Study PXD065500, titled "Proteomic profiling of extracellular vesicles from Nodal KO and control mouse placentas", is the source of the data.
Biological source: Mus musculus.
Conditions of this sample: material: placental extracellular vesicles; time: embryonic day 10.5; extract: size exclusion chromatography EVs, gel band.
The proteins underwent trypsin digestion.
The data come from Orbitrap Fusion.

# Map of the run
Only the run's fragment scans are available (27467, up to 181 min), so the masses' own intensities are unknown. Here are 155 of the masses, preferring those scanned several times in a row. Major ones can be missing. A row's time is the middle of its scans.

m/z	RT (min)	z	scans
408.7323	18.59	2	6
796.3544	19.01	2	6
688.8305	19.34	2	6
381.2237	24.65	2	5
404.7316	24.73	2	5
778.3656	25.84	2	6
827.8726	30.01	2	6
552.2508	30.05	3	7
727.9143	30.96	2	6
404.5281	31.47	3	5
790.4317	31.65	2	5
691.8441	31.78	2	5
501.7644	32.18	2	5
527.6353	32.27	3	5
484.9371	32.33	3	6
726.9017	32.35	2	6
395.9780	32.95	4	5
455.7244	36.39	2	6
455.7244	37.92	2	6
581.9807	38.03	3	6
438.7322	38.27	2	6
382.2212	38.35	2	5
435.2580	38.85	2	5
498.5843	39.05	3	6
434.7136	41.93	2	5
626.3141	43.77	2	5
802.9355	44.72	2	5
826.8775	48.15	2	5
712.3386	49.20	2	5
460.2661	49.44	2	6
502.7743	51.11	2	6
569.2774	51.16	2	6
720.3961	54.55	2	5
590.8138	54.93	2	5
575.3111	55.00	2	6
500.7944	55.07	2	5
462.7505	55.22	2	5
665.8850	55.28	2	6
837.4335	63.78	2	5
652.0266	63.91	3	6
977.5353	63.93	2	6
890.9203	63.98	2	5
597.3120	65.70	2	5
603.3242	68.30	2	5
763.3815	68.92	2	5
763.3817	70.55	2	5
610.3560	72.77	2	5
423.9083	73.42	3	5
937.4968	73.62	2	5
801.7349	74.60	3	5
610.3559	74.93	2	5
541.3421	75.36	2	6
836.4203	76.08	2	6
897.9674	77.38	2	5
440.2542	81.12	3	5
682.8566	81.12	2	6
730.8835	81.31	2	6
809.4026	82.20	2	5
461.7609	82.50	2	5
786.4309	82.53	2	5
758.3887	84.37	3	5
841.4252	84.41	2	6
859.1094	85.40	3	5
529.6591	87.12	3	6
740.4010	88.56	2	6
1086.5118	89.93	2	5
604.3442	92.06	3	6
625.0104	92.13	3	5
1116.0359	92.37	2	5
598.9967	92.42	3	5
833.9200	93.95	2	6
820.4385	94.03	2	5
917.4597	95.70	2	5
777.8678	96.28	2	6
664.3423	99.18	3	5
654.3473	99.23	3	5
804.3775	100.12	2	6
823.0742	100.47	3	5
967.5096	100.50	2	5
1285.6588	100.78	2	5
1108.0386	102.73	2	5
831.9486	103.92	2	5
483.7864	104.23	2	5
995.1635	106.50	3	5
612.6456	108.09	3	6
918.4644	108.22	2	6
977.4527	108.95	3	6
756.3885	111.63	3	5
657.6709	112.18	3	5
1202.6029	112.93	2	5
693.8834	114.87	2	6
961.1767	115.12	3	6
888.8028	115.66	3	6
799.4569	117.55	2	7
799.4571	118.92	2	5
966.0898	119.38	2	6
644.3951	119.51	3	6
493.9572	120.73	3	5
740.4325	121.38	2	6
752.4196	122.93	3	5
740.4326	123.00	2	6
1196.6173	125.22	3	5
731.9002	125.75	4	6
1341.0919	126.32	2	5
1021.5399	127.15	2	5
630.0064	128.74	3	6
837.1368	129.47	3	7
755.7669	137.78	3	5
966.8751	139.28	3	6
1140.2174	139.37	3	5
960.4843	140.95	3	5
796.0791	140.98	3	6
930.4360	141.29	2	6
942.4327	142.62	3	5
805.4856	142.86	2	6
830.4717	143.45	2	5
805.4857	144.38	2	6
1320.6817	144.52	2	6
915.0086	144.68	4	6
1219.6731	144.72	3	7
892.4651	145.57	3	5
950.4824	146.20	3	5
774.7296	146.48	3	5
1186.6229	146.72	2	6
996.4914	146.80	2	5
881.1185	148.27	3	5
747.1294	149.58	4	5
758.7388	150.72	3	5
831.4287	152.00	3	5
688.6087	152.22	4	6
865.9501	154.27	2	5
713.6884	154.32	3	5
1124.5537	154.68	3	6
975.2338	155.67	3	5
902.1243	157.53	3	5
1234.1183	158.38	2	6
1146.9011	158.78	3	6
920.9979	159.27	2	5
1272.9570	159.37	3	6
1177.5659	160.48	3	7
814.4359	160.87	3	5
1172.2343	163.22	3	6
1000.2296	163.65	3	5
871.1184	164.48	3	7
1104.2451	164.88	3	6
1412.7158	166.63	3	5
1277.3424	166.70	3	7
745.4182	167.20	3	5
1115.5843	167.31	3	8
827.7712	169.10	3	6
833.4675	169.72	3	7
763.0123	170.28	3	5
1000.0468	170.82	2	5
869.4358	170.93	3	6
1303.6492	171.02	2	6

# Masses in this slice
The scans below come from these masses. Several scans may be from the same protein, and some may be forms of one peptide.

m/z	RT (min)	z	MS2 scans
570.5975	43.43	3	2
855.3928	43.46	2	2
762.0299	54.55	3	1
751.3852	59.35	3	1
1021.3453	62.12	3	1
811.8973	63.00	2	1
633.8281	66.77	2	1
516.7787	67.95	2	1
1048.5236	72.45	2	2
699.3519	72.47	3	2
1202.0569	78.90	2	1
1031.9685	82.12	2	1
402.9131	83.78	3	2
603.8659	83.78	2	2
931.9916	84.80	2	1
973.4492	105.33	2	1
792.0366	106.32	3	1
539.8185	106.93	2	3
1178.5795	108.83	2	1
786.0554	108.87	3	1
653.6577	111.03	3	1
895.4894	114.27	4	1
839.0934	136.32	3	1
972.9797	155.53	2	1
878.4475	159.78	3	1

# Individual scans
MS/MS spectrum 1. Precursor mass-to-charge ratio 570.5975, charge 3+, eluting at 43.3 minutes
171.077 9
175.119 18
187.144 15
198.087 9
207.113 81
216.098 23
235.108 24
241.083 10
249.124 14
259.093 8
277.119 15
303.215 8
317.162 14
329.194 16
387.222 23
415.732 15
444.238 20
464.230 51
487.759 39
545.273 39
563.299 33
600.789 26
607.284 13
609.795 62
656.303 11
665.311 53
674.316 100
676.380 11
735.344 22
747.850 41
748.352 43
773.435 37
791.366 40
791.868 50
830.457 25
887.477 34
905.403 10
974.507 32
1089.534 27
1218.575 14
Hits: {"GASFEEDSGGPLVC[+58.0055]KR": "90%"}
From: Granzyme C (Gzmc, P08882)
Annotated peaks: y1 (175.119), b3-H2O (198.087), internal SF-CO (207.113), b3 (216.098), internal SF (235.108), internal EE-H2O (241.083), internal FE-CO (249.124), internal EE (259.093), internal FE (277.119), y2 (303.215), y6^2 (387.222), y7^2 (415.732), y8^2 (444.238), y3 (464.230), y9^2 (487.759), y10^2 (545.273), y4 (563.299), y11-H2O^2 (600.789), y11^2 (609.795), y12-H2O^2 (665.311), y12^2 (674.316), y5 (676.380), y13^2 (747.850), y13^2 M+1 (748.352), y6 (773.435), y14^2 (791.366), y14^2 M+1 (791.868), y7 (830.457), y8 (887.477), y9 (974.507), y10 (1089.534), y11 (1218.575)

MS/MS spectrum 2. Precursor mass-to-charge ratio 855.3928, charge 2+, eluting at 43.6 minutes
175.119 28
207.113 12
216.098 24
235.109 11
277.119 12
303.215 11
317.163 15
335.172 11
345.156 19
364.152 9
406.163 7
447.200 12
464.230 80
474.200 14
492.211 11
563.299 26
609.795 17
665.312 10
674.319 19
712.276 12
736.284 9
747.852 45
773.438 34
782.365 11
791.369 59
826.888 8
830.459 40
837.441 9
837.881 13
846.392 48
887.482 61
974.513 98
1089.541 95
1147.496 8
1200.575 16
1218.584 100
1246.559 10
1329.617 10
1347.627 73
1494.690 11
The same neutral mass as scan 1, in a different charge state and at about the same time. The peaks in common include scan 1's y8, y9, y10, y11, y11^2, y12^2, y13^2 and y14^2.
Hits: {"GASFEEDSGGPLVC[+58.0055]KR": "90%"}
From: Granzyme C (Gzmc, P08882)
Annotated peaks: y1 (175.119), internal SF-CO (207.113), b3 (216.098), internal SF (235.109), internal FE (277.119), y2 (303.215), b4-H2O (345.156), internal SFE (364.152), internal FEE (406.163), y3-NH3 (447.200), y3 (464.230), b5-H2O (474.200), b5 (492.211), y4 (563.299), y11^2 (609.795), y12-H2O^2 (665.312), y12^2 (674.319), b7 (736.284), y13^2 (747.852), y6 (773.438), y14-H2O^2 (782.365), y14^2 (791.369), y15^2 (826.888), y7 (830.459), prec-H2O^2 (846.392), y8 (887.482), y9 (974.513), y10 (1089.541), b12 (1147.496), y11-H2O (1200.575), y11 (1218.584), b13 (1246.559), y12-H2O (1329.617), y12 (1347.627), y13 (1494.690)

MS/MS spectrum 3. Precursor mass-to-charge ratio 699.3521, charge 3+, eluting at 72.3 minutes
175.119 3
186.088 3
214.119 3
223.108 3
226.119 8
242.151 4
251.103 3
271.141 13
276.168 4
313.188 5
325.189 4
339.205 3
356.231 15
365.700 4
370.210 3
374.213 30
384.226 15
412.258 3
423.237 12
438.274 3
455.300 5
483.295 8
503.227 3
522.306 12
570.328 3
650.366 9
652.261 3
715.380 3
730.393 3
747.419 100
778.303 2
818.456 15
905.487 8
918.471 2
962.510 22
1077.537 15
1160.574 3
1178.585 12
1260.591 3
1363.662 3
Hits: {"AAAGIVSYGQTDGSAPQVFTR": "99%"}
From: Granzyme C (Gzmc, P08882)
Annotated peaks: y1 (175.119), internal GQ (186.088), b3 (214.119), internal SY-CO (223.108), internal PQ (226.119), internal AGI (242.151), internal SY (251.103), b4 (271.141), y2 (276.168), internal AAGI (313.188), internal PQV (325.189), a5 (356.231), y6-NH3^2 (365.700), y6^2 (374.213), b5 (384.226), y3 (423.237), a6 (455.300), b6 (483.295), y4 (522.306), b7 (570.328), y5 (650.366), b8-H2O (715.380), y6-NH3 (730.393), y6 (747.419), y7 (818.456), y8 (905.487), b10 (918.471), y9 (962.510), y10 (1077.537), y11-H2O (1160.574), y11 (1178.585), b14-H2O (1260.591), y13 (1363.662)

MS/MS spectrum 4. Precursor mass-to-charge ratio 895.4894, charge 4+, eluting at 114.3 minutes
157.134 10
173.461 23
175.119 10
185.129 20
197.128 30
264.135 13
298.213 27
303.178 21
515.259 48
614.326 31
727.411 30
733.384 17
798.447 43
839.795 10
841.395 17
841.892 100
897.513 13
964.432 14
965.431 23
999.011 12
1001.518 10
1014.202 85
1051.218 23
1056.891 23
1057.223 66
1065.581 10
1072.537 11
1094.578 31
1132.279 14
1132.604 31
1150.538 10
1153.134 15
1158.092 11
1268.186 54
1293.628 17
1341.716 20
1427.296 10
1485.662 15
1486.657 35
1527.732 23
Hits: {"LALLQPALDRPAAASRPETYVATEFVALVPDGAR": "90%"}
From: Ribitol 5-phosphate transferase FKRP (Fkrp, Q8CG64)
Annotated peaks: a2 (157.134), y1 (175.119), b2 (185.129), internal VP (197.128), b3 (298.213), y3 (303.178), y5 (515.259), y6 (614.326), y7 (727.411), y8 (798.447), y9 (897.513), y29^3 (1014.202), y30^3 (1056.891), y30^3 M+1 (1057.223), y31^3 (1094.578), y32^3 (1132.279), y32^3 M+1 (1132.604), b22^2 (1153.134), b24^2 (1268.186), b25^2 (1341.716)

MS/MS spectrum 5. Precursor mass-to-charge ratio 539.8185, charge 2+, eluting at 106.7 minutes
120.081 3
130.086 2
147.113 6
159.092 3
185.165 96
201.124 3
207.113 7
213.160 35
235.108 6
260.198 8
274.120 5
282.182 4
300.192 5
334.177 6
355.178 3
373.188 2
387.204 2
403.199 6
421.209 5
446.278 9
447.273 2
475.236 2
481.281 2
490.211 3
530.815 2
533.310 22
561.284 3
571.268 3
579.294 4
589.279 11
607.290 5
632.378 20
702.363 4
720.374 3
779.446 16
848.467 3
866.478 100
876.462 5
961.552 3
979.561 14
Hits: {"VLSFVSWIK": "99%"}
From: Granzyme C (Gzmc, P08882)
Annotated peaks: imm F (120.081), y1-NH3 (130.086), y1 (147.113), imm W (159.092), a2 (185.165), internal LS (201.124), internal SF-CO (207.113), b2 (213.160), internal SF (235.108), y2 (260.198), internal SW (274.120), b3-H2O (282.182), b3 (300.192), internal SFV (334.177), internal VSW-H2O (355.178), internal VSW (373.188), internal SWI (387.204), internal SFVS (421.209), y3 (446.278), y3 M+1 (447.273), y8-H2O^2 (481.281), prec-H2O^2 (530.815), y4 (533.310), y5 (632.378), y6 (779.446), y7-H2O (848.467), y7 (866.478), y8-H2O (961.552), y8 (979.561)

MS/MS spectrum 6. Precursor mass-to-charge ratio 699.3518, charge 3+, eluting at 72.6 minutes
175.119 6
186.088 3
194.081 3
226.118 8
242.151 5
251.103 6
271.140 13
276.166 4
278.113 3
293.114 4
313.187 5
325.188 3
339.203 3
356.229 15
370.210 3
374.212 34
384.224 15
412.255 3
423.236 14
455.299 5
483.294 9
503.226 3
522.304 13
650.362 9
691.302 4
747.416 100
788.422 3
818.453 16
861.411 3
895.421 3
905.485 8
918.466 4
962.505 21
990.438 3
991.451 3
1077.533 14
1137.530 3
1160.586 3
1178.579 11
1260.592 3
The same precursor as scan 3 and at about the same time. Recurring here: scan 3's y5, y6, y6^2, y7, y8, y9, y10 and y11.
Hits: {"AAAGIVSYGQTDGSAPQVFTR": "99%"}
From: Granzyme C (Gzmc, P08882)
Annotated peaks: y1 (175.119), internal GQ (186.088), internal PQ (226.118), internal AGI (242.151), internal SY (251.103), b4 (271.140), y2 (276.166), internal AAGI (313.187), internal PQV (325.188), a5 (356.229), y6^2 (374.212), b5 (384.224), y3 (423.236), a6 (455.299), b6 (483.294), y4 (522.304), y5 (650.362), y6 (747.416), y7 (818.453), y8 (905.485), b10 (918.466), y9 (962.505), y10 (1077.533), y11 (1178.579), b14-H2O (1260.592)

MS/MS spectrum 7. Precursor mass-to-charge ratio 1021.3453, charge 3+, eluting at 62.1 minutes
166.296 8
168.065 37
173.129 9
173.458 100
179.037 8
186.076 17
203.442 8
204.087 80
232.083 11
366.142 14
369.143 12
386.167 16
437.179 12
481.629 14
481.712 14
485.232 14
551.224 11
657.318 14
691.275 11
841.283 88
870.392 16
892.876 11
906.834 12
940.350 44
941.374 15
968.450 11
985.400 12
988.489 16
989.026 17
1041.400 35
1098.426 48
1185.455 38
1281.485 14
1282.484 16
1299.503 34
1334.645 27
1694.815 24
Hits: {"VNDGVC[+58.0055]DC[+58.0055]C[+58.0055]DGTDEYNSGTVC[+58.0055]ENTC[+58.0055]R": "90%"}
From: Glucosidase 2 subunit beta (Prkcsh, O08795)
Annotated peaks: b4-NH3 (369.143), b4 (386.167), y3 (437.179), b5 (485.232), y4 (551.224), y6 (841.283), y7 (940.350), y8 (1041.400), y9 (1098.426), y10 (1185.455), y11-H2O (1281.485), y11-NH3 (1282.484), y11 (1299.503)

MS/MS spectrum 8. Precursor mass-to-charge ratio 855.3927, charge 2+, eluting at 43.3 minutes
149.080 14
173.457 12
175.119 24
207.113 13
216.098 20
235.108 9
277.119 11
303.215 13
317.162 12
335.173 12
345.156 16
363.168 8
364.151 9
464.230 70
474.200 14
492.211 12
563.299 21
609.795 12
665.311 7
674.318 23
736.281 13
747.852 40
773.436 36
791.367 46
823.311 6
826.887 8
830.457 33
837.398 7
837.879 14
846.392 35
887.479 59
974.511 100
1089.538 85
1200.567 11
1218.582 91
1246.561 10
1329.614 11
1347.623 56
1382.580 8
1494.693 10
Same neutral mass as scan 1, at another charge and at about the same time. Recurring here: that scan's y8, y9, y10, y11, y11^2, y12^2, y13^2 and y14^2.
Hits: {"GASFEEDSGGPLVC[+58.0055]KR": "90%"}
From: Granzyme C (Gzmc, P08882)
Annotated peaks: y1 (175.119), internal SF-CO (207.113), b3 (216.098), internal SF (235.108), internal FE (277.119), y2 (303.215), a4 (335.173), b4-H2O (345.156), b4 (363.168), internal SFE (364.151), y3 (464.230), b5-H2O (474.200), b5 (492.211), y4 (563.299), y11^2 (609.795), y12-H2O^2 (665.311), y12^2 (674.318), b7 (736.281), y13^2 (747.852), y6 (773.436), y14^2 (791.367), b8 (823.311), y15^2 (826.887), y7 (830.457), prec-H2O^2 (846.392), y8 (887.479), y9 (974.511), y10 (1089.538), y11-H2O (1200.567), y11 (1218.582), b13 (1246.561), y12-H2O (1329.614), y12 (1347.623), y13 (1494.693)

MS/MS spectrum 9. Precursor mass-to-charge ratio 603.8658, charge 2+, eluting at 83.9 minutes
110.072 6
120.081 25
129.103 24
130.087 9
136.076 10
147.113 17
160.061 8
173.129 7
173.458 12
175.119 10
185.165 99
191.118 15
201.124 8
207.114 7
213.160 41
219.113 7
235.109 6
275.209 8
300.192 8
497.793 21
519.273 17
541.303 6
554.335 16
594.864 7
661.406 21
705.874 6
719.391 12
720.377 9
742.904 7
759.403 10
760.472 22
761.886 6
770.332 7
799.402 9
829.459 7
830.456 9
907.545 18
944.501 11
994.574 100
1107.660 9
Compared with scan 5, this peptide measures about 128.09 Da heavier. Shared peaks include scan 5's b2, b3 and y1. Shifted by that mass: scan 5's y4 to 661.406 (y5 here), y5 to 760.472 (y6 here), y6 to 907.545 (y7 here), y7 to 994.574 (y8 here), y8 to 1107.660 (y9 here).
Hits: {"VLSFVSWIKK": "99%"}
From: Granzyme C (Gzmc, P08882)
Annotated peaks: imm F (120.081), y1-H2O (129.103), y1-NH3 (130.087), y1 (147.113), internal LS-CO (173.129), a2 (185.165), internal LS (201.124), internal SF-CO (207.114), b2 (213.160), internal SF (235.109), y2 (275.209), b3 (300.192), y8^2 (497.793), y9^2 (554.335), prec-H2O^2 (594.864), y5 (661.406), y6 (760.472), y7 (907.545), y8 (994.574), y9 (1107.660)

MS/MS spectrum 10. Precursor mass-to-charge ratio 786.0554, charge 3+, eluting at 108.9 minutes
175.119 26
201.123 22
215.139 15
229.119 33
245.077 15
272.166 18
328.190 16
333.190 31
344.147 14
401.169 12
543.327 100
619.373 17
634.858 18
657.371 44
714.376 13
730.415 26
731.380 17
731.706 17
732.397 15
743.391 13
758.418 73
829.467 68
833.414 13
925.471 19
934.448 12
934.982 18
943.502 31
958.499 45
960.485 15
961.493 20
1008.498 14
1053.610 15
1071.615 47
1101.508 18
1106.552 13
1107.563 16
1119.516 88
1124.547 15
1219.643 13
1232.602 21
Hits: {"GPITYSLAGTYIC[+58.0055]EATNPIGTR": "90%"}
From: Nectin-1 (Nectin1, Q9JKF6)
Annotated peaks: y1 (175.119), internal SL (201.123), internal IT (215.139), y5^2 (272.166), y3 (333.190), y5 (543.327), y6 (657.371), b7-H2O (714.376), b7 (732.397), y7 (758.418), y8 (829.467), b10-H2O (943.502), y9 (958.499), b10 (961.493), b11-H2O (1106.552), b11-H2O M+1 (1107.563), y10 (1119.516), b12-H2O (1219.643), y11 (1232.602)

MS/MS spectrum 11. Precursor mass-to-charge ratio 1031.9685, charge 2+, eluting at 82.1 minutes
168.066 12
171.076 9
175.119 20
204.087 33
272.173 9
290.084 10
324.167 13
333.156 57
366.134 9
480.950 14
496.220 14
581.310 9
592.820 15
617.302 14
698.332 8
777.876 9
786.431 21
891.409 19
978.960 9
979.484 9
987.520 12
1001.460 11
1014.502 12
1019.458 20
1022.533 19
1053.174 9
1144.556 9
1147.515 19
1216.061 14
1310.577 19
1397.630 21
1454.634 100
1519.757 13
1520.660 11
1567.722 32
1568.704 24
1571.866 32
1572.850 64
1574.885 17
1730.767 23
Hits: {"NAFYIGSYQQC[+58.0055]INEAQR": "90%"}
From: Coatomer subunit epsilon (Cope, O89079)
Annotated peaks: y1 (175.119), internal QC[+58.0055] (290.084), b3 (333.156), b4 (496.220), y5 (617.302), y7 (891.409), y8-H2O (1001.460), y8 (1019.458), y9 (1147.515), y10 (1310.577), y11 (1397.630), y12 (1454.634), y13 (1567.722), y13 M+1 (1568.704), y14 (1730.767)

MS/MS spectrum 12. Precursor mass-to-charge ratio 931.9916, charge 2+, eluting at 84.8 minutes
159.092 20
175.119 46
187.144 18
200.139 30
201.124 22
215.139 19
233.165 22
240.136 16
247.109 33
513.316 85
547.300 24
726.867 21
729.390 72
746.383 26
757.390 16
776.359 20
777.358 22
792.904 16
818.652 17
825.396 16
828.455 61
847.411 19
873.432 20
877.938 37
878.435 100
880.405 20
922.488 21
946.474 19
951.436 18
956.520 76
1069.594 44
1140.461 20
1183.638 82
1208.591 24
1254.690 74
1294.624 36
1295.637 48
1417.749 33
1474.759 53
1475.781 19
Hits: {"LFQGYANLQVSEPQIR": "99%"}
From: Protein O-glucosyltransferase 2 (Poglut2, Q9JHP7)
Annotated peaks: y1 (175.119), a2 (233.165), y4 (513.316), y6 (729.390), b7-H2O (776.359), b7-NH3 (777.358), y14-H2O^2 (792.904), y7 (828.455), y8 (956.520), y9 (1069.594), y10 (1183.638), y11 (1254.690), y12 (1417.749), y13 (1474.759), y13 M+1 (1475.781)

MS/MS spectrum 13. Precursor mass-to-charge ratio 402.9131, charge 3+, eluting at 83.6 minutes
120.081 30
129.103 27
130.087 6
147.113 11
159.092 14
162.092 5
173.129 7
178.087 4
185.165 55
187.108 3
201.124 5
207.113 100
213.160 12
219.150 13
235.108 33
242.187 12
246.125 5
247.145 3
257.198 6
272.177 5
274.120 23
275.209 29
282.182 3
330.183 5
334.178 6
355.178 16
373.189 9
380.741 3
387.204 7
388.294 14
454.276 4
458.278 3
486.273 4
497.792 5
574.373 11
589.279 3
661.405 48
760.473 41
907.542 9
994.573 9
Same neutral mass as scan 9, at another charge and at about the same time. The peaks in common include that scan's b2, y1, y2, y5, y6, y7, y8 and y8^2.
Hits: {"VLSFVSWIKK": "99%"}
From: Granzyme C (Gzmc, P08882)
Annotated peaks: imm F (120.081), y1-H2O (129.103), y1-NH3 (130.087), y1 (147.113), imm W (159.092), internal LS-CO (173.129), a2 (185.165), internal VS (187.108), internal LS (201.124), internal SF-CO (207.113), b2 (213.160), internal FV-CO (219.150), internal SF (235.108), internal IK (242.187), internal SW-CO (246.125), internal FV (247.145), y2-H2O (257.198), internal SW (274.120), y2 (275.209), b3-H2O (282.182), internal SFV (334.178), internal VSW-H2O (355.178), internal VSW (373.189), y6^2 (380.741), internal SWI (387.204), y3 (388.294), y7^2 (454.276), internal VSWI (486.273), y8^2 (497.792), y4 (574.373), y5 (661.405), y6 (760.473), y7 (907.542), y8 (994.573)

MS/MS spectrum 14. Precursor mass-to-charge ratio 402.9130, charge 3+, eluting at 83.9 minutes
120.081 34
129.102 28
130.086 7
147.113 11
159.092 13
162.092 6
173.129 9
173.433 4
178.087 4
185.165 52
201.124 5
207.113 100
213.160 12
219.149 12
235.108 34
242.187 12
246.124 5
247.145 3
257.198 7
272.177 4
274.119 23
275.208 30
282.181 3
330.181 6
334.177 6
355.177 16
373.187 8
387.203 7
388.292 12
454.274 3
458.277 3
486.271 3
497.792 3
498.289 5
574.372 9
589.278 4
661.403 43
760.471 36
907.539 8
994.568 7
The same neutral mass as scan 9, in a different charge state and at about the same time. The peaks in common include that scan's b2, y1, y2, y5, y6, y7, y8 and y8^2.
Hits: {"VLSFVSWIKK": "99%"}
From: Granzyme C (Gzmc, P08882)
Annotated peaks: imm F (120.081), y1-H2O (129.102), y1-NH3 (130.086), y1 (147.113), imm W (159.092), internal LS-CO (173.129), a2 (185.165), internal LS (201.124), internal SF-CO (207.113), b2 (213.160), internal FV-CO (219.149), internal SF (235.108), internal IK (242.187), internal SW-CO (246.124), internal FV (247.145), y2-H2O (257.198), internal SW (274.119), y2 (275.208), b3-H2O (282.181), internal SFV (334.177), internal VSW-H2O (355.177), internal VSW (373.187), internal SWI (387.203), y3 (388.292), y7^2 (454.274), internal VSWI (486.271), y8^2 (497.792), y4 (574.372), y5 (661.403), y6 (760.471), y7 (907.539), y8 (994.568)

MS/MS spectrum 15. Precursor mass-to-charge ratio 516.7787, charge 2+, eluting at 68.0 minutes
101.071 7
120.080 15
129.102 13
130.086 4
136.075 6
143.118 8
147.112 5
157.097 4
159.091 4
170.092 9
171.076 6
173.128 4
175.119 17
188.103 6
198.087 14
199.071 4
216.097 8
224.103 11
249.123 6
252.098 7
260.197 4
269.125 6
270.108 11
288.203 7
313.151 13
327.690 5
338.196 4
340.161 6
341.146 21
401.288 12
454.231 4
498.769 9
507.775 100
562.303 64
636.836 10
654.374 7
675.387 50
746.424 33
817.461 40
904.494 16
Hits: {"QSAALC[+58.0055]LLR": "90%"}
From: AP-2 complex subunit alpha-2 (Ap2a2, P17427) (or a close relative)
Annotated peaks: a1 (101.071), y1 (175.119), a2 (188.103), b2-H2O (198.087), b2-NH3 (199.071), b2 (216.097), b3-H2O (269.125), b3-NH3 (270.108), y2 (288.203), y5^2 (338.196), b4-H2O (340.161), b4-NH3 (341.146), y3 (401.288), b5-NH3 (454.231), prec-H2O^2 (507.775), y4 (562.303), y5 (675.387), y6 (746.424), y7 (817.461), y8 (904.494)

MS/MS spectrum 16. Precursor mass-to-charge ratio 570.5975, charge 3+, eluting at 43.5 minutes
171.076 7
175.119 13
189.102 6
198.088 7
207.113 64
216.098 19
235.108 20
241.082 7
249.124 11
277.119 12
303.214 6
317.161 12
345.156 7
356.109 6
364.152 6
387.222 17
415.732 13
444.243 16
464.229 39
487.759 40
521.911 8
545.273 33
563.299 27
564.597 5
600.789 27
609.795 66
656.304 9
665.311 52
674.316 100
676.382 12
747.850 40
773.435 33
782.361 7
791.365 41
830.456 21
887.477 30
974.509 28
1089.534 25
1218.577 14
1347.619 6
The same precursor as scan 1 and at about the same time. Shared peaks include scan 1's y9^2, y10, y10^2, y11, y11^2, y12^2, y13^2 and y14^2.
Hits: {"GASFEEDSGGPLVC[+58.0055]KR": "90%"}
From: Granzyme C (Gzmc, P08882)
Annotated peaks: y1 (175.119), b3-H2O (198.088), internal SF-CO (207.113), b3 (216.098), internal SF (235.108), internal FE-CO (249.124), internal FE (277.119), y2 (303.214), b4-H2O (345.156), internal SFE (364.152), y6^2 (387.222), y7^2 (415.732), y8^2 (444.243), y3 (464.229), y9^2 (487.759), y10^2 (545.273), y4 (563.299), prec-H2O^3 (564.597), y11-H2O^2 (600.789), y11^2 (609.795), y12-H2O^2 (665.311), y12^2 (674.316), y5 (676.382), y13^2 (747.850), y6 (773.435), y14-H2O^2 (782.361), y14^2 (791.365), y7 (830.456), y8 (887.477), y9 (974.509), y10 (1089.534), y11 (1218.577), y12 (1347.619)

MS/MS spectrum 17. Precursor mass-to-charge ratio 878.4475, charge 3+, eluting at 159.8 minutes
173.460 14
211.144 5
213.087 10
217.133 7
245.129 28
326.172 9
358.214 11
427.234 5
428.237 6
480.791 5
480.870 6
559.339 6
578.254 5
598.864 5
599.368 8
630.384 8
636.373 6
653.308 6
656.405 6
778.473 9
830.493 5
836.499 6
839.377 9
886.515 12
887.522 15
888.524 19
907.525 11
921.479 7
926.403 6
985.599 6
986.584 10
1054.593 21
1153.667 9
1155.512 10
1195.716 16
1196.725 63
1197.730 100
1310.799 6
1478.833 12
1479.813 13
Hits: {"GIHC[+58.0055]AIDASQTPDIVFASILAAFSK": "90%"}
From: Adenylate kinase 2, mitochondrial (Ak2, Q9WTP6)
Annotated peaks: b11^2 (578.254), y6 (636.373), b6 (653.308), y8 (836.499), b8 (839.377), y9 (907.525), b9 (926.403), y10 (1054.593), y11 (1153.667), b11 (1155.512), y14 (1478.833), y14 M+1 (1479.813)

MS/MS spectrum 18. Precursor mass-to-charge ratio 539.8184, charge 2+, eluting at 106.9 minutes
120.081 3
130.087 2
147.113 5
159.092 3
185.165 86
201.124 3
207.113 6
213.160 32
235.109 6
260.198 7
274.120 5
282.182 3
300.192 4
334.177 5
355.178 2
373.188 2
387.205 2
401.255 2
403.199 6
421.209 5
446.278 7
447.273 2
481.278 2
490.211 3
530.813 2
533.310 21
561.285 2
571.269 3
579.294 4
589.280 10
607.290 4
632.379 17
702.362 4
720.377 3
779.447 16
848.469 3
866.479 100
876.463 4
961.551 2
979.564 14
The same precursor as scan 5 and at about the same time. Shared peaks include that scan's y1, y2, y3, y4, y5, y6, y7 and y8.
Hits: {"VLSFVSWIK": "99%"}
From: Granzyme C (Gzmc, P08882)
Annotated peaks: imm F (120.081), y1-NH3 (130.087), y1 (147.113), imm W (159.092), a2 (185.165), internal LS (201.124), internal SF-CO (207.113), b2 (213.160), internal SF (235.109), y2 (260.198), internal SW (274.120), b3-H2O (282.182), b3 (300.192), internal SFV (334.177), internal VSW-H2O (355.178), internal VSW (373.188), internal SWI (387.205), internal SFVS (421.209), y3 (446.278), y8-H2O^2 (481.278), prec-H2O^2 (530.813), y4 (533.310), y5 (632.379), y6 (779.447), y7-H2O (848.469), y7 (866.479), y8-H2O (961.551), y8 (979.564)

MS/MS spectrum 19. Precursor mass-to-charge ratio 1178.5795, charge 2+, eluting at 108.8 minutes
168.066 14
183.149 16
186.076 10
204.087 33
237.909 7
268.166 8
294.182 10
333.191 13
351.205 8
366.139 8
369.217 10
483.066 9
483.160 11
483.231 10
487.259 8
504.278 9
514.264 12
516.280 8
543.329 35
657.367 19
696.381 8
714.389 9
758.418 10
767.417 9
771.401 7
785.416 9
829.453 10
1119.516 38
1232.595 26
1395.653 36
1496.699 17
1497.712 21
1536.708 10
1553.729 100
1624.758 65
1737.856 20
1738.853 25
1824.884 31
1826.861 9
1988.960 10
The same neutral mass as scan 10, in a different charge state and at about the same time. The peaks in common include that scan's y3, y5, y6, y7, y8, y10 and y11.
Hits: {"GPITYSLAGTYIC[+58.0055]EATNPIGTR": "90%"}
From: Nectin-1 (Nectin1, Q9JKF6)
Annotated peaks: b3 (268.166), y3 (333.191), b4-H2O (351.205), b4 (369.217), b5-H2O (514.264), y5 (543.329), y6 (657.367), b7-H2O (714.389), y7 (758.418), b8-H2O (785.416), y8 (829.453), y10 (1119.516), y11 (1232.595), y12 (1395.653), y13 (1496.699), y13 M+1 (1497.712), y14-NH3 (1536.708), y14 (1553.729), y15 (1624.758), y16 (1737.856), y16 M+1 (1738.853), y17 (1824.884)

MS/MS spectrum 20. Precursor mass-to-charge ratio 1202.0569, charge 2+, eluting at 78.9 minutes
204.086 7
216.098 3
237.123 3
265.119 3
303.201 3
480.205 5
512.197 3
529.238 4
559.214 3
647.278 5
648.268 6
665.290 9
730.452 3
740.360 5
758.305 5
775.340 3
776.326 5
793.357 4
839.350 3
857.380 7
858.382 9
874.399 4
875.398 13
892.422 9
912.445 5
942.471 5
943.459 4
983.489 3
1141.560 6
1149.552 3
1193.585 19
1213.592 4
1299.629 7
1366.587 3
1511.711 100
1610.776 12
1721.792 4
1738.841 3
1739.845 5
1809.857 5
Hits: {"TYNTNAQVPDSAGTATAYLC[+58.0055]GVK": "90%"}
From: Alkaline phosphatase, tissue-nonspecific isozyme (Alpl, P09242)
Annotated peaks: internal NT (216.098), a2 (237.123), b2 (265.119), y3 (303.201), b4 (480.205), b6-H2O (647.278), b6-NH3 (648.268), b6 (665.290), y6 (740.360), b7-H2O (775.340), b7-NH3 (776.326), b7 (793.357), b8-H2O (874.399), b8-NH3 (875.398), b8 (892.422), y8 (912.445), y9 (983.489), y11 (1141.560), y13 (1299.629), y15 (1511.711), y16 (1610.776), y17-NH3 (1721.792), y17 (1738.841), y17 M+1 (1739.845), y18 (1809.857)

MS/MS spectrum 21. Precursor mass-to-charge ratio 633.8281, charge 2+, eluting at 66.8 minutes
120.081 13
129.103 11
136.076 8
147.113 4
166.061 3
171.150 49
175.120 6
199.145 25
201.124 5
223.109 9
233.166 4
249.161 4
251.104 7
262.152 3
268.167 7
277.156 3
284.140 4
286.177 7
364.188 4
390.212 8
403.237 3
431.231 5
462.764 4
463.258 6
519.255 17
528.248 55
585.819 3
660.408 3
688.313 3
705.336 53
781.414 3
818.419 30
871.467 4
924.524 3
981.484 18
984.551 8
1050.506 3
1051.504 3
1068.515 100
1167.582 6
Hits: {"VVSYLWEQSR": "99%"}
From: Dyslexia-associated protein KIAA0319-like protein (Kiaa0319l, Q8K135)
Annotated peaks: imm Y (136.076), a2 (171.150), y1 (175.120), b2 (199.145), internal SY-CO (223.109), internal YL-CO (249.161), internal SY (251.104), y2 (262.152), b3-H2O (268.167), internal YL (277.156), b3 (286.177), internal SYL (364.188), y3 (390.212), b4-H2O (431.231), internal VSYL (463.258), y4 (519.255), y5-NH3 (688.313), y5 (705.336), y6 (818.419), y7 (981.484), y8-H2O (1050.506), y8-H2O M+1 (1051.504), y8 (1068.515), y9 (1167.582)

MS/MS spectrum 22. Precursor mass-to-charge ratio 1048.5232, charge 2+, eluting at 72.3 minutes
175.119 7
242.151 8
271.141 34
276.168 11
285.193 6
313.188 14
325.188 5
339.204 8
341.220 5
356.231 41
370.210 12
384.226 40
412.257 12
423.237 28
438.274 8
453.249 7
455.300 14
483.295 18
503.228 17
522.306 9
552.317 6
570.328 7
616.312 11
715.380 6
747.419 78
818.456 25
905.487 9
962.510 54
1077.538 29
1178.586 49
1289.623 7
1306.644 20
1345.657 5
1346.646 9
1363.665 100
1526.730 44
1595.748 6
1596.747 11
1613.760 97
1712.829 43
The same neutral mass as scan 6, in a different charge state and at about the same time. The peaks in common include that scan's y3, y4, y6, y7, y8, y9, y10 and y11.
Hits: {"AAAGIVSYGQTDGSAPQVFTR": "99%"}
From: Granzyme C (Gzmc, P08882)
Annotated peaks: y1 (175.119), internal AGI (242.151), b4 (271.141), y2 (276.168), internal AAGI (313.188), internal PQV (325.188), internal AGIV (341.220), a5 (356.231), b5 (384.226), y3 (423.237), a6 (455.300), b6 (483.295), y4 (522.306), b7-H2O (552.317), b7 (570.328), b8-H2O (715.380), y6 (747.419), y7 (818.456), y8 (905.487), y9 (962.510), y10 (1077.538), y11 (1178.586), y12-NH3 (1289.623), y12 (1306.644), y13-H2O (1345.657), y13-NH3 (1346.646), y13 (1363.665), y14 (1526.730), y15-H2O (1595.748), y15-NH3 (1596.747), y15 (1613.760), y16 (1712.829)

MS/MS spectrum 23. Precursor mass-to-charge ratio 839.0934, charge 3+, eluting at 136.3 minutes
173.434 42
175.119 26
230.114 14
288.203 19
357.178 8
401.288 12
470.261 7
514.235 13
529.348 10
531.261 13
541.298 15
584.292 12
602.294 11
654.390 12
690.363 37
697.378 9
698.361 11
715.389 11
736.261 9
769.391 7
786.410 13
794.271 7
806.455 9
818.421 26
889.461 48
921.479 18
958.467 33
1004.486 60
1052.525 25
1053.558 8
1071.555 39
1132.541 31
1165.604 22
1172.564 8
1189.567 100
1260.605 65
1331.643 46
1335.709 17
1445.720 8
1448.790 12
Hits: {"ATMNLALAGDILAAGQDAQC[+58.0055]QLLR": "90%"}
From: Guanine nucleotide-exchange factor SEC12 (Preb, Q9WUQ2)
Annotated peaks: y1 (175.119), y2 (288.203), internal LAGD (357.178), y3 (401.288), b5-NH3 (514.235), y4 (529.348), b5 (531.261), b6-H2O (584.292), b6 (602.294), y5 (690.363), b7-H2O (697.378), b7-NH3 (698.361), b7 (715.389), b8-NH3 (769.391), y6 (818.421), y7 (889.461), b10 (958.467), y8 (1004.486), b11 (1071.555), y9 (1132.541), y10 (1189.567), y11 (1260.605), y12 (1331.643)
Probable second peptide in the scan: TQLGLLMDGFNSLLR (2+, m/z 839.45): b2 (230.114), y7 (806.455), y8 (921.479), y9 (1052.525), y10 (1165.604), y12 (1335.709), y13 (1448.790)

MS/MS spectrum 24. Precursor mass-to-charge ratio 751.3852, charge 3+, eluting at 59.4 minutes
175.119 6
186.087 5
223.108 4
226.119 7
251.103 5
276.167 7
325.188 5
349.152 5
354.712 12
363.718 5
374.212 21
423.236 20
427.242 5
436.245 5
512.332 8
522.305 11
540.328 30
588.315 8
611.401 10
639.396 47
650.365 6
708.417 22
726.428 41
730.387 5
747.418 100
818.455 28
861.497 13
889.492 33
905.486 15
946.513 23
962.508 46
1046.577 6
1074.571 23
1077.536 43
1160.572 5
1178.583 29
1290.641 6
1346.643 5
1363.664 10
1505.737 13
Relative to scan 3, this peptide measures about 156.10 Da heavier. The peaks in common include scan 3's y6, y6^2, y7, y8, y9, y10, y11 and y13. Shifted by that mass: scan 3's b4 to 427.242 (b5 here), b5 to 540.328 (b6 here), b6 to 639.396 (b7 here), b7 to 726.428 (b8 here), b10 to 1074.571 (b11 here).
Hits: {"RAAAGIVSYGQTDGSAPQVFTR": "99%"}
From: Granzyme C (Gzmc, P08882)
Annotated peaks: y1 (175.119), internal GQ (186.087), internal SY-CO (223.108), internal PQ (226.119), internal SY (251.103), y2 (276.167), internal PQV (325.188), internal YGQ (349.152), b8-H2O^2 (354.712), b8^2 (363.718), y6^2 (374.212), y3 (423.236), b5 (427.242), b9-H2O^2 (436.245), a6 (512.332), y4 (522.305), b6 (540.328), b12^2 (588.315), a7 (611.401), b7 (639.396), y5 (650.365), b8-H2O (708.417), b8 (726.428), y6-NH3 (730.387), y6 (747.418), y7 (818.455), a9 (861.497), b9 (889.492), y8 (905.486), b10 (946.513), y9 (962.508), a11 (1046.577), b11 (1074.571), y10 (1077.536), y11-H2O (1160.572), y11 (1178.583), b13 (1290.641), y13-NH3 (1346.643), y13 (1363.664), b16 (1505.737)

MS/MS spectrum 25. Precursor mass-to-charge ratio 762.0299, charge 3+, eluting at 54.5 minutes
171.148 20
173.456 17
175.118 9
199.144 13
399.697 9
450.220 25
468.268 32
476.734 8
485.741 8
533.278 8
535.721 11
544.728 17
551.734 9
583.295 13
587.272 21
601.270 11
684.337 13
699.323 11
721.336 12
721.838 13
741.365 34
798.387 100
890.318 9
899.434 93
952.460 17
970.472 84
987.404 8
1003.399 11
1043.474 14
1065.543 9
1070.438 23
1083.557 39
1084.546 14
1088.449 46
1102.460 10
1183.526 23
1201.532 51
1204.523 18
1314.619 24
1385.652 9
Hits: {"VVC[+58.0055]FNHDNTLLATGGTDGHVR": "90%"}
From: Guanine nucleotide-exchange factor SEC12 (Preb, Q9WUQ2)
Annotated peaks: a2 (171.148), y1 (175.118), b2 (199.144), y8^2 (399.697), y9^2 (450.220), y4 (468.268), y10-H2O^2 (476.734), y10^2 (485.741), y11-H2O^2 (533.278), b9-H2O^2 (535.721), b9^2 (544.728), y5 (583.295), b10^2 (601.270), y6 (684.337), y7 (741.365), y8 (798.387), y9 (899.434), y10-H2O (952.460), y10 (970.472), b8 (987.404), y19^2 (1043.474), y11-H2O (1065.543), b9-H2O (1070.438), y11 (1083.557), y11 M+1 (1084.546), b9 (1088.449), b10-H2O (1183.526), b10 (1201.532), b11 (1314.619), b12 (1385.652)

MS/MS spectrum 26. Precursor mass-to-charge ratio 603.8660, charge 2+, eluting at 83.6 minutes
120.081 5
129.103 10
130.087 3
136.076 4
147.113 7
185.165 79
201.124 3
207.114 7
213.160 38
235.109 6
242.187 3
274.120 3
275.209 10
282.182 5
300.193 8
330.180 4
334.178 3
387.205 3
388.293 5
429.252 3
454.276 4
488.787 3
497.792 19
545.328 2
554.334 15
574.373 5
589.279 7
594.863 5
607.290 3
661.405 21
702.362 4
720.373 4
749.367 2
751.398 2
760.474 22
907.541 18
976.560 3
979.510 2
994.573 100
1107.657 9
The same neutral mass as scan 13, in a different charge state and at about the same time. Recurring here: that scan's y3, y4, y5, y6, y7, y7^2, y8 and y8^2.
Hits: {"VLSFVSWIKK": "99%"}
From: Granzyme C (Gzmc, P08882)
Annotated peaks: imm F (120.081), y1-H2O (129.103), y1-NH3 (130.087), y1 (147.113), a2 (185.165), internal LS (201.124), internal SF-CO (207.114), b2 (213.160), internal SF (235.109), internal IK (242.187), internal SW (274.120), y2 (275.209), b3-H2O (282.182), b3 (300.193), internal SFV (334.178), internal SWI (387.205), y3 (388.293), b4-H2O (429.252), y7^2 (454.276), y8-H2O^2 (488.787), y8^2 (497.792), y9-H2O^2 (545.328), y9^2 (554.334), y4 (574.373), prec-H2O^2 (594.863), y5 (661.405), y6 (760.474), y7 (907.541), y8-H2O (976.560), y8 (994.573), y9 (1107.657)

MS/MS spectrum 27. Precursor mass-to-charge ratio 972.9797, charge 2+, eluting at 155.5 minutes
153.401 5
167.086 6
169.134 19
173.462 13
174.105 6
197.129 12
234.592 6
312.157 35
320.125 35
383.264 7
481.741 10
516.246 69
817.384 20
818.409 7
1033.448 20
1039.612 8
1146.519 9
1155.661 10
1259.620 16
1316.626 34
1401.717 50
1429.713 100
Hits: {"RLWDVSC[+58.0055]DLLGLPVDW": "90%"}
From: Retinol dehydrogenase 11 (Rdh11, Q9QYF1)
Annotated peaks: internal PV-CO (169.134), internal PV (197.129), internal PVD (312.157), y2 (320.125), y4 (516.246), b8 (1033.448), b9 (1146.519), b10 (1259.620), b11 (1316.626), a12 (1401.717), b12 (1429.713)

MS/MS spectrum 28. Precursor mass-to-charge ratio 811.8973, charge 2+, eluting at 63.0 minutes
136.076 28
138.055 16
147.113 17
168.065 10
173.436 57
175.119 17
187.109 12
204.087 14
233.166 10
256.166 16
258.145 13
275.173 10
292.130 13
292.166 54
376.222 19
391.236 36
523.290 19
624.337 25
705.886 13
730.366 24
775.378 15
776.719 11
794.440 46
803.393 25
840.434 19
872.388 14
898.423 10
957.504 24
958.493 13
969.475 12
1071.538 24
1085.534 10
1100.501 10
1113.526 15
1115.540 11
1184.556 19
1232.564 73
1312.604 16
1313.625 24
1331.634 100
Hits: {"YKVC[+58.0055]NYGLTFTQK": "90%"}
From: Non-selective voltage-gated ion channel VDAC3 (Vdac3, Q60931)
Annotated peaks: imm Y (136.076), y1 (147.113), y2-NH3 (258.145), y2 (275.173), b2 (292.166), y3 (376.222), b3 (391.236), y4 (523.290), y5 (624.337), y12^2 (730.366), y7 (794.440), prec-NH3^2 (803.393), y8 (957.504), y8 M+1 (958.493), y9 (1071.538), b9 (1100.501), y10 (1232.564), y11-H2O (1313.625), y11 (1331.634)

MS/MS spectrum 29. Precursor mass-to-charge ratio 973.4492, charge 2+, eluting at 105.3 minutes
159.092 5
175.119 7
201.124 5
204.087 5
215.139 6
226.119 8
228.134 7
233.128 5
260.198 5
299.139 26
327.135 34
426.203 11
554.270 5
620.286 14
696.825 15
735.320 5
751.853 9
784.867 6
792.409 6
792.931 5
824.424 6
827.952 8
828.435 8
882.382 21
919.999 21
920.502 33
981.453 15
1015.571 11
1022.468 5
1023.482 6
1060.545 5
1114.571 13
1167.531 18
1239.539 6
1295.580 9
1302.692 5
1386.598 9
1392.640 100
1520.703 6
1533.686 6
Hits: {"YYVQPQWVFDC[+58.0055]VNAR": "90%"}
From: Pescadillo homolog (Pes1, Q9EQ61)
Annotated peaks: imm W (159.092), y1 (175.119), internal QP (226.119), internal VQ (228.134), a2 (299.139), b2 (327.135), b3 (426.203), b4 (554.270), y5 (620.286), y11^2 (696.825), y6 (735.320), y12-H2O^2 (751.853), y7 (882.382), y8 (981.453), y9 (1167.531), y10 (1295.580), y11 (1392.640), y12 (1520.703)

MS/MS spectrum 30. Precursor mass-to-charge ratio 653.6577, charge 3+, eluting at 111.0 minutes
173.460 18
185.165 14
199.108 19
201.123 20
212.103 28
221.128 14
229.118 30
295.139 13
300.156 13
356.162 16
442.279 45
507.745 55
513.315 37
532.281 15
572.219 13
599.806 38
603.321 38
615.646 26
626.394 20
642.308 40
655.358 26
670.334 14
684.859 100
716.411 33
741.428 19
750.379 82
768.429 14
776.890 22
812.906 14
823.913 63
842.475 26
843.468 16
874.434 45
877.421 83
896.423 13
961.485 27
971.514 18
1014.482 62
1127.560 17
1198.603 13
Hits: {"NPTFMGLALHC[+58.0055]IANVGSR": "90%"}
From: AP-2 complex subunit alpha-2 (Ap2a2, P17427)
Annotated peaks: internal PT (199.108), b2 (212.103), b3-H2O (295.139), y9^2 (507.745), y5 (532.281), y11^2 (599.806), y6 (603.321), y17^3 (615.646), y13^2 (684.859), y7 (716.411), y14^2 (750.379), y15^2 (823.913), y16^2 (874.434), y8 (877.421), y9 (1014.482), y10 (1127.560), y11 (1198.603)
Probable second peptide in the scan: GHFSILISMETDLAPVAR (3+, m/z 653.01): y4 (442.279), y5 (513.315), y6 (626.394), b6 (655.358), y7 (741.428), y8 (842.475), y9 (971.514)

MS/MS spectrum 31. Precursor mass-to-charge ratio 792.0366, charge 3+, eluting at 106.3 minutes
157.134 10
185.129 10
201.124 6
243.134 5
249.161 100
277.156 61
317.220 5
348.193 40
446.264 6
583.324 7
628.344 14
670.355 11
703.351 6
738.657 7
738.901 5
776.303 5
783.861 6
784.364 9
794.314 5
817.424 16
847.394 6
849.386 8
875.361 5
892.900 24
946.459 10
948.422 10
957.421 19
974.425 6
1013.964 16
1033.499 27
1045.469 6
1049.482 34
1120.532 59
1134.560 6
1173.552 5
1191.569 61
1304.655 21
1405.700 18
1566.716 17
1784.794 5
Hits: {"YLALESMC[+58.0055]TLASSEFSHEAVK": "90%"}
From: AP-2 complex subunit alpha-2 (Ap2a2, P17427) (or a close relative)
Annotated peaks: internal LA-CO (157.134), internal LA (185.129), internal LE (243.134), a2 (249.161), b2 (277.156), y3 (317.220), b3 (348.193), y4 (446.264), y5 (583.324), y6 (670.355), y13^2 (703.351), y14^2 (783.861), y14^2 M+1 (784.364), y7 (817.424), y15^2 (849.386), y16^2 (892.900), y8 (946.459), y17-H2O^2 (948.422), y17^2 (957.421), y18^2 (1013.964), y9 (1033.499), y19^2 (1049.482), y10 (1120.532), y11-H2O (1173.552), y11 (1191.569), y12 (1304.655), y13 (1405.700), y14 (1566.716), y16 (1784.794)

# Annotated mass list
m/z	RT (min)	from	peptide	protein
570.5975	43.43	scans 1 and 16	GASFEEDSGGPLVC[+58.0055]KR	Gzmc
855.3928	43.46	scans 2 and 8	GASFEEDSGGPLVC[+58.0055]KR	Gzmc
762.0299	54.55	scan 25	VVC[+58.0055]FNHDNTLLATGGTDGHVR	Preb
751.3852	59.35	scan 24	RAAAGIVSYGQTDGSAPQVFTR	Gzmc
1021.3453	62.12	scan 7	VNDGVC[+58.0055]DC[+58.0055]C[+58.0055]DGTDEYNSGTVC[+58.0055]ENTC[+58.0055]R	Prkcsh
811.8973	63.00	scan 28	YKVC[+58.0055]NYGLTFTQK	Vdac3
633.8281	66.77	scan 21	VVSYLWEQSR	Kiaa0319l
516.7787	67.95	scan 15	QSAALC[+58.0055]LLR	Ap2a2 (or a close relative)
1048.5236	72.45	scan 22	AAAGIVSYGQTDGSAPQVFTR	Gzmc
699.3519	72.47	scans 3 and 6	AAAGIVSYGQTDGSAPQVFTR	Gzmc
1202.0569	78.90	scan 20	TYNTNAQVPDSAGTATAYLC[+58.0055]GVK	Alpl
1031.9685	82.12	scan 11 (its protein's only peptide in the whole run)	NAFYIGSYQQC[+58.0055]INEAQR	Cope (rests on one peptide)
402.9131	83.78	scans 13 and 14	VLSFVSWIKK	Gzmc
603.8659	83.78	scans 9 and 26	VLSFVSWIKK	Gzmc
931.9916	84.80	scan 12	LFQGYANLQVSEPQIR	Poglut2
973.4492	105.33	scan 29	YYVQPQWVFDC[+58.0055]VNAR	Pes1
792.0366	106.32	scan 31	YLALESMC[+58.0055]TLASSEFSHEAVK	Ap2a2 (or a close relative)
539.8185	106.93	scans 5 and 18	VLSFVSWIK	Gzmc
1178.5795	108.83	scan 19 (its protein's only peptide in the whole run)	GPITYSLAGTYIC[+58.0055]EATNPIGTR	Nectin1 (rests on one peptide)
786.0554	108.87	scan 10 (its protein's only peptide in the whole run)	GPITYSLAGTYIC[+58.0055]EATNPIGTR	Nectin1 (rests on one peptide)
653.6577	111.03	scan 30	NPTFMGLALHC[+58.0055]IANVGSR	Ap2a2
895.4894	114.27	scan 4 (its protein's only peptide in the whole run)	LALLQPALDRPAAASRPETYVATEFVALVPDGAR	Fkrp (rests on one peptide)
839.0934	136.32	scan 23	ATMNLALAGDILAAGQDAQC[+58.0055]QLLR	Preb
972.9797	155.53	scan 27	RLWDVSC[+58.0055]DLLGLPVDW	Rdh11
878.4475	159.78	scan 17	GIHC[+58.0055]AIDASQTPDIVFASILAAFSK	Ak2

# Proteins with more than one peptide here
- Scans 1, 2, 3, 5, 6, 8, 9, 13, 14, 16, 18, 22, 24 and 26: 5 peptides of Granzyme C (Gzmc, P08882). These scans cover residues 197-243 of its 248 residues.
- Scans 15, 30 and 31: 3 peptides of AP-2 complex subunit alpha-2 (Ap2a2, P17427). These scans cover residues 124-141, 166-174 and 346-366 of its 938 residues. 2 of the peptides could also come from a close relative.
- Scans 23 and 25: 2 peptides of Guanine nucleotide-exchange factor SEC12 (Preb, Q9WUQ2). These scans cover residues 71-94 and 159-179 of its 417 residues.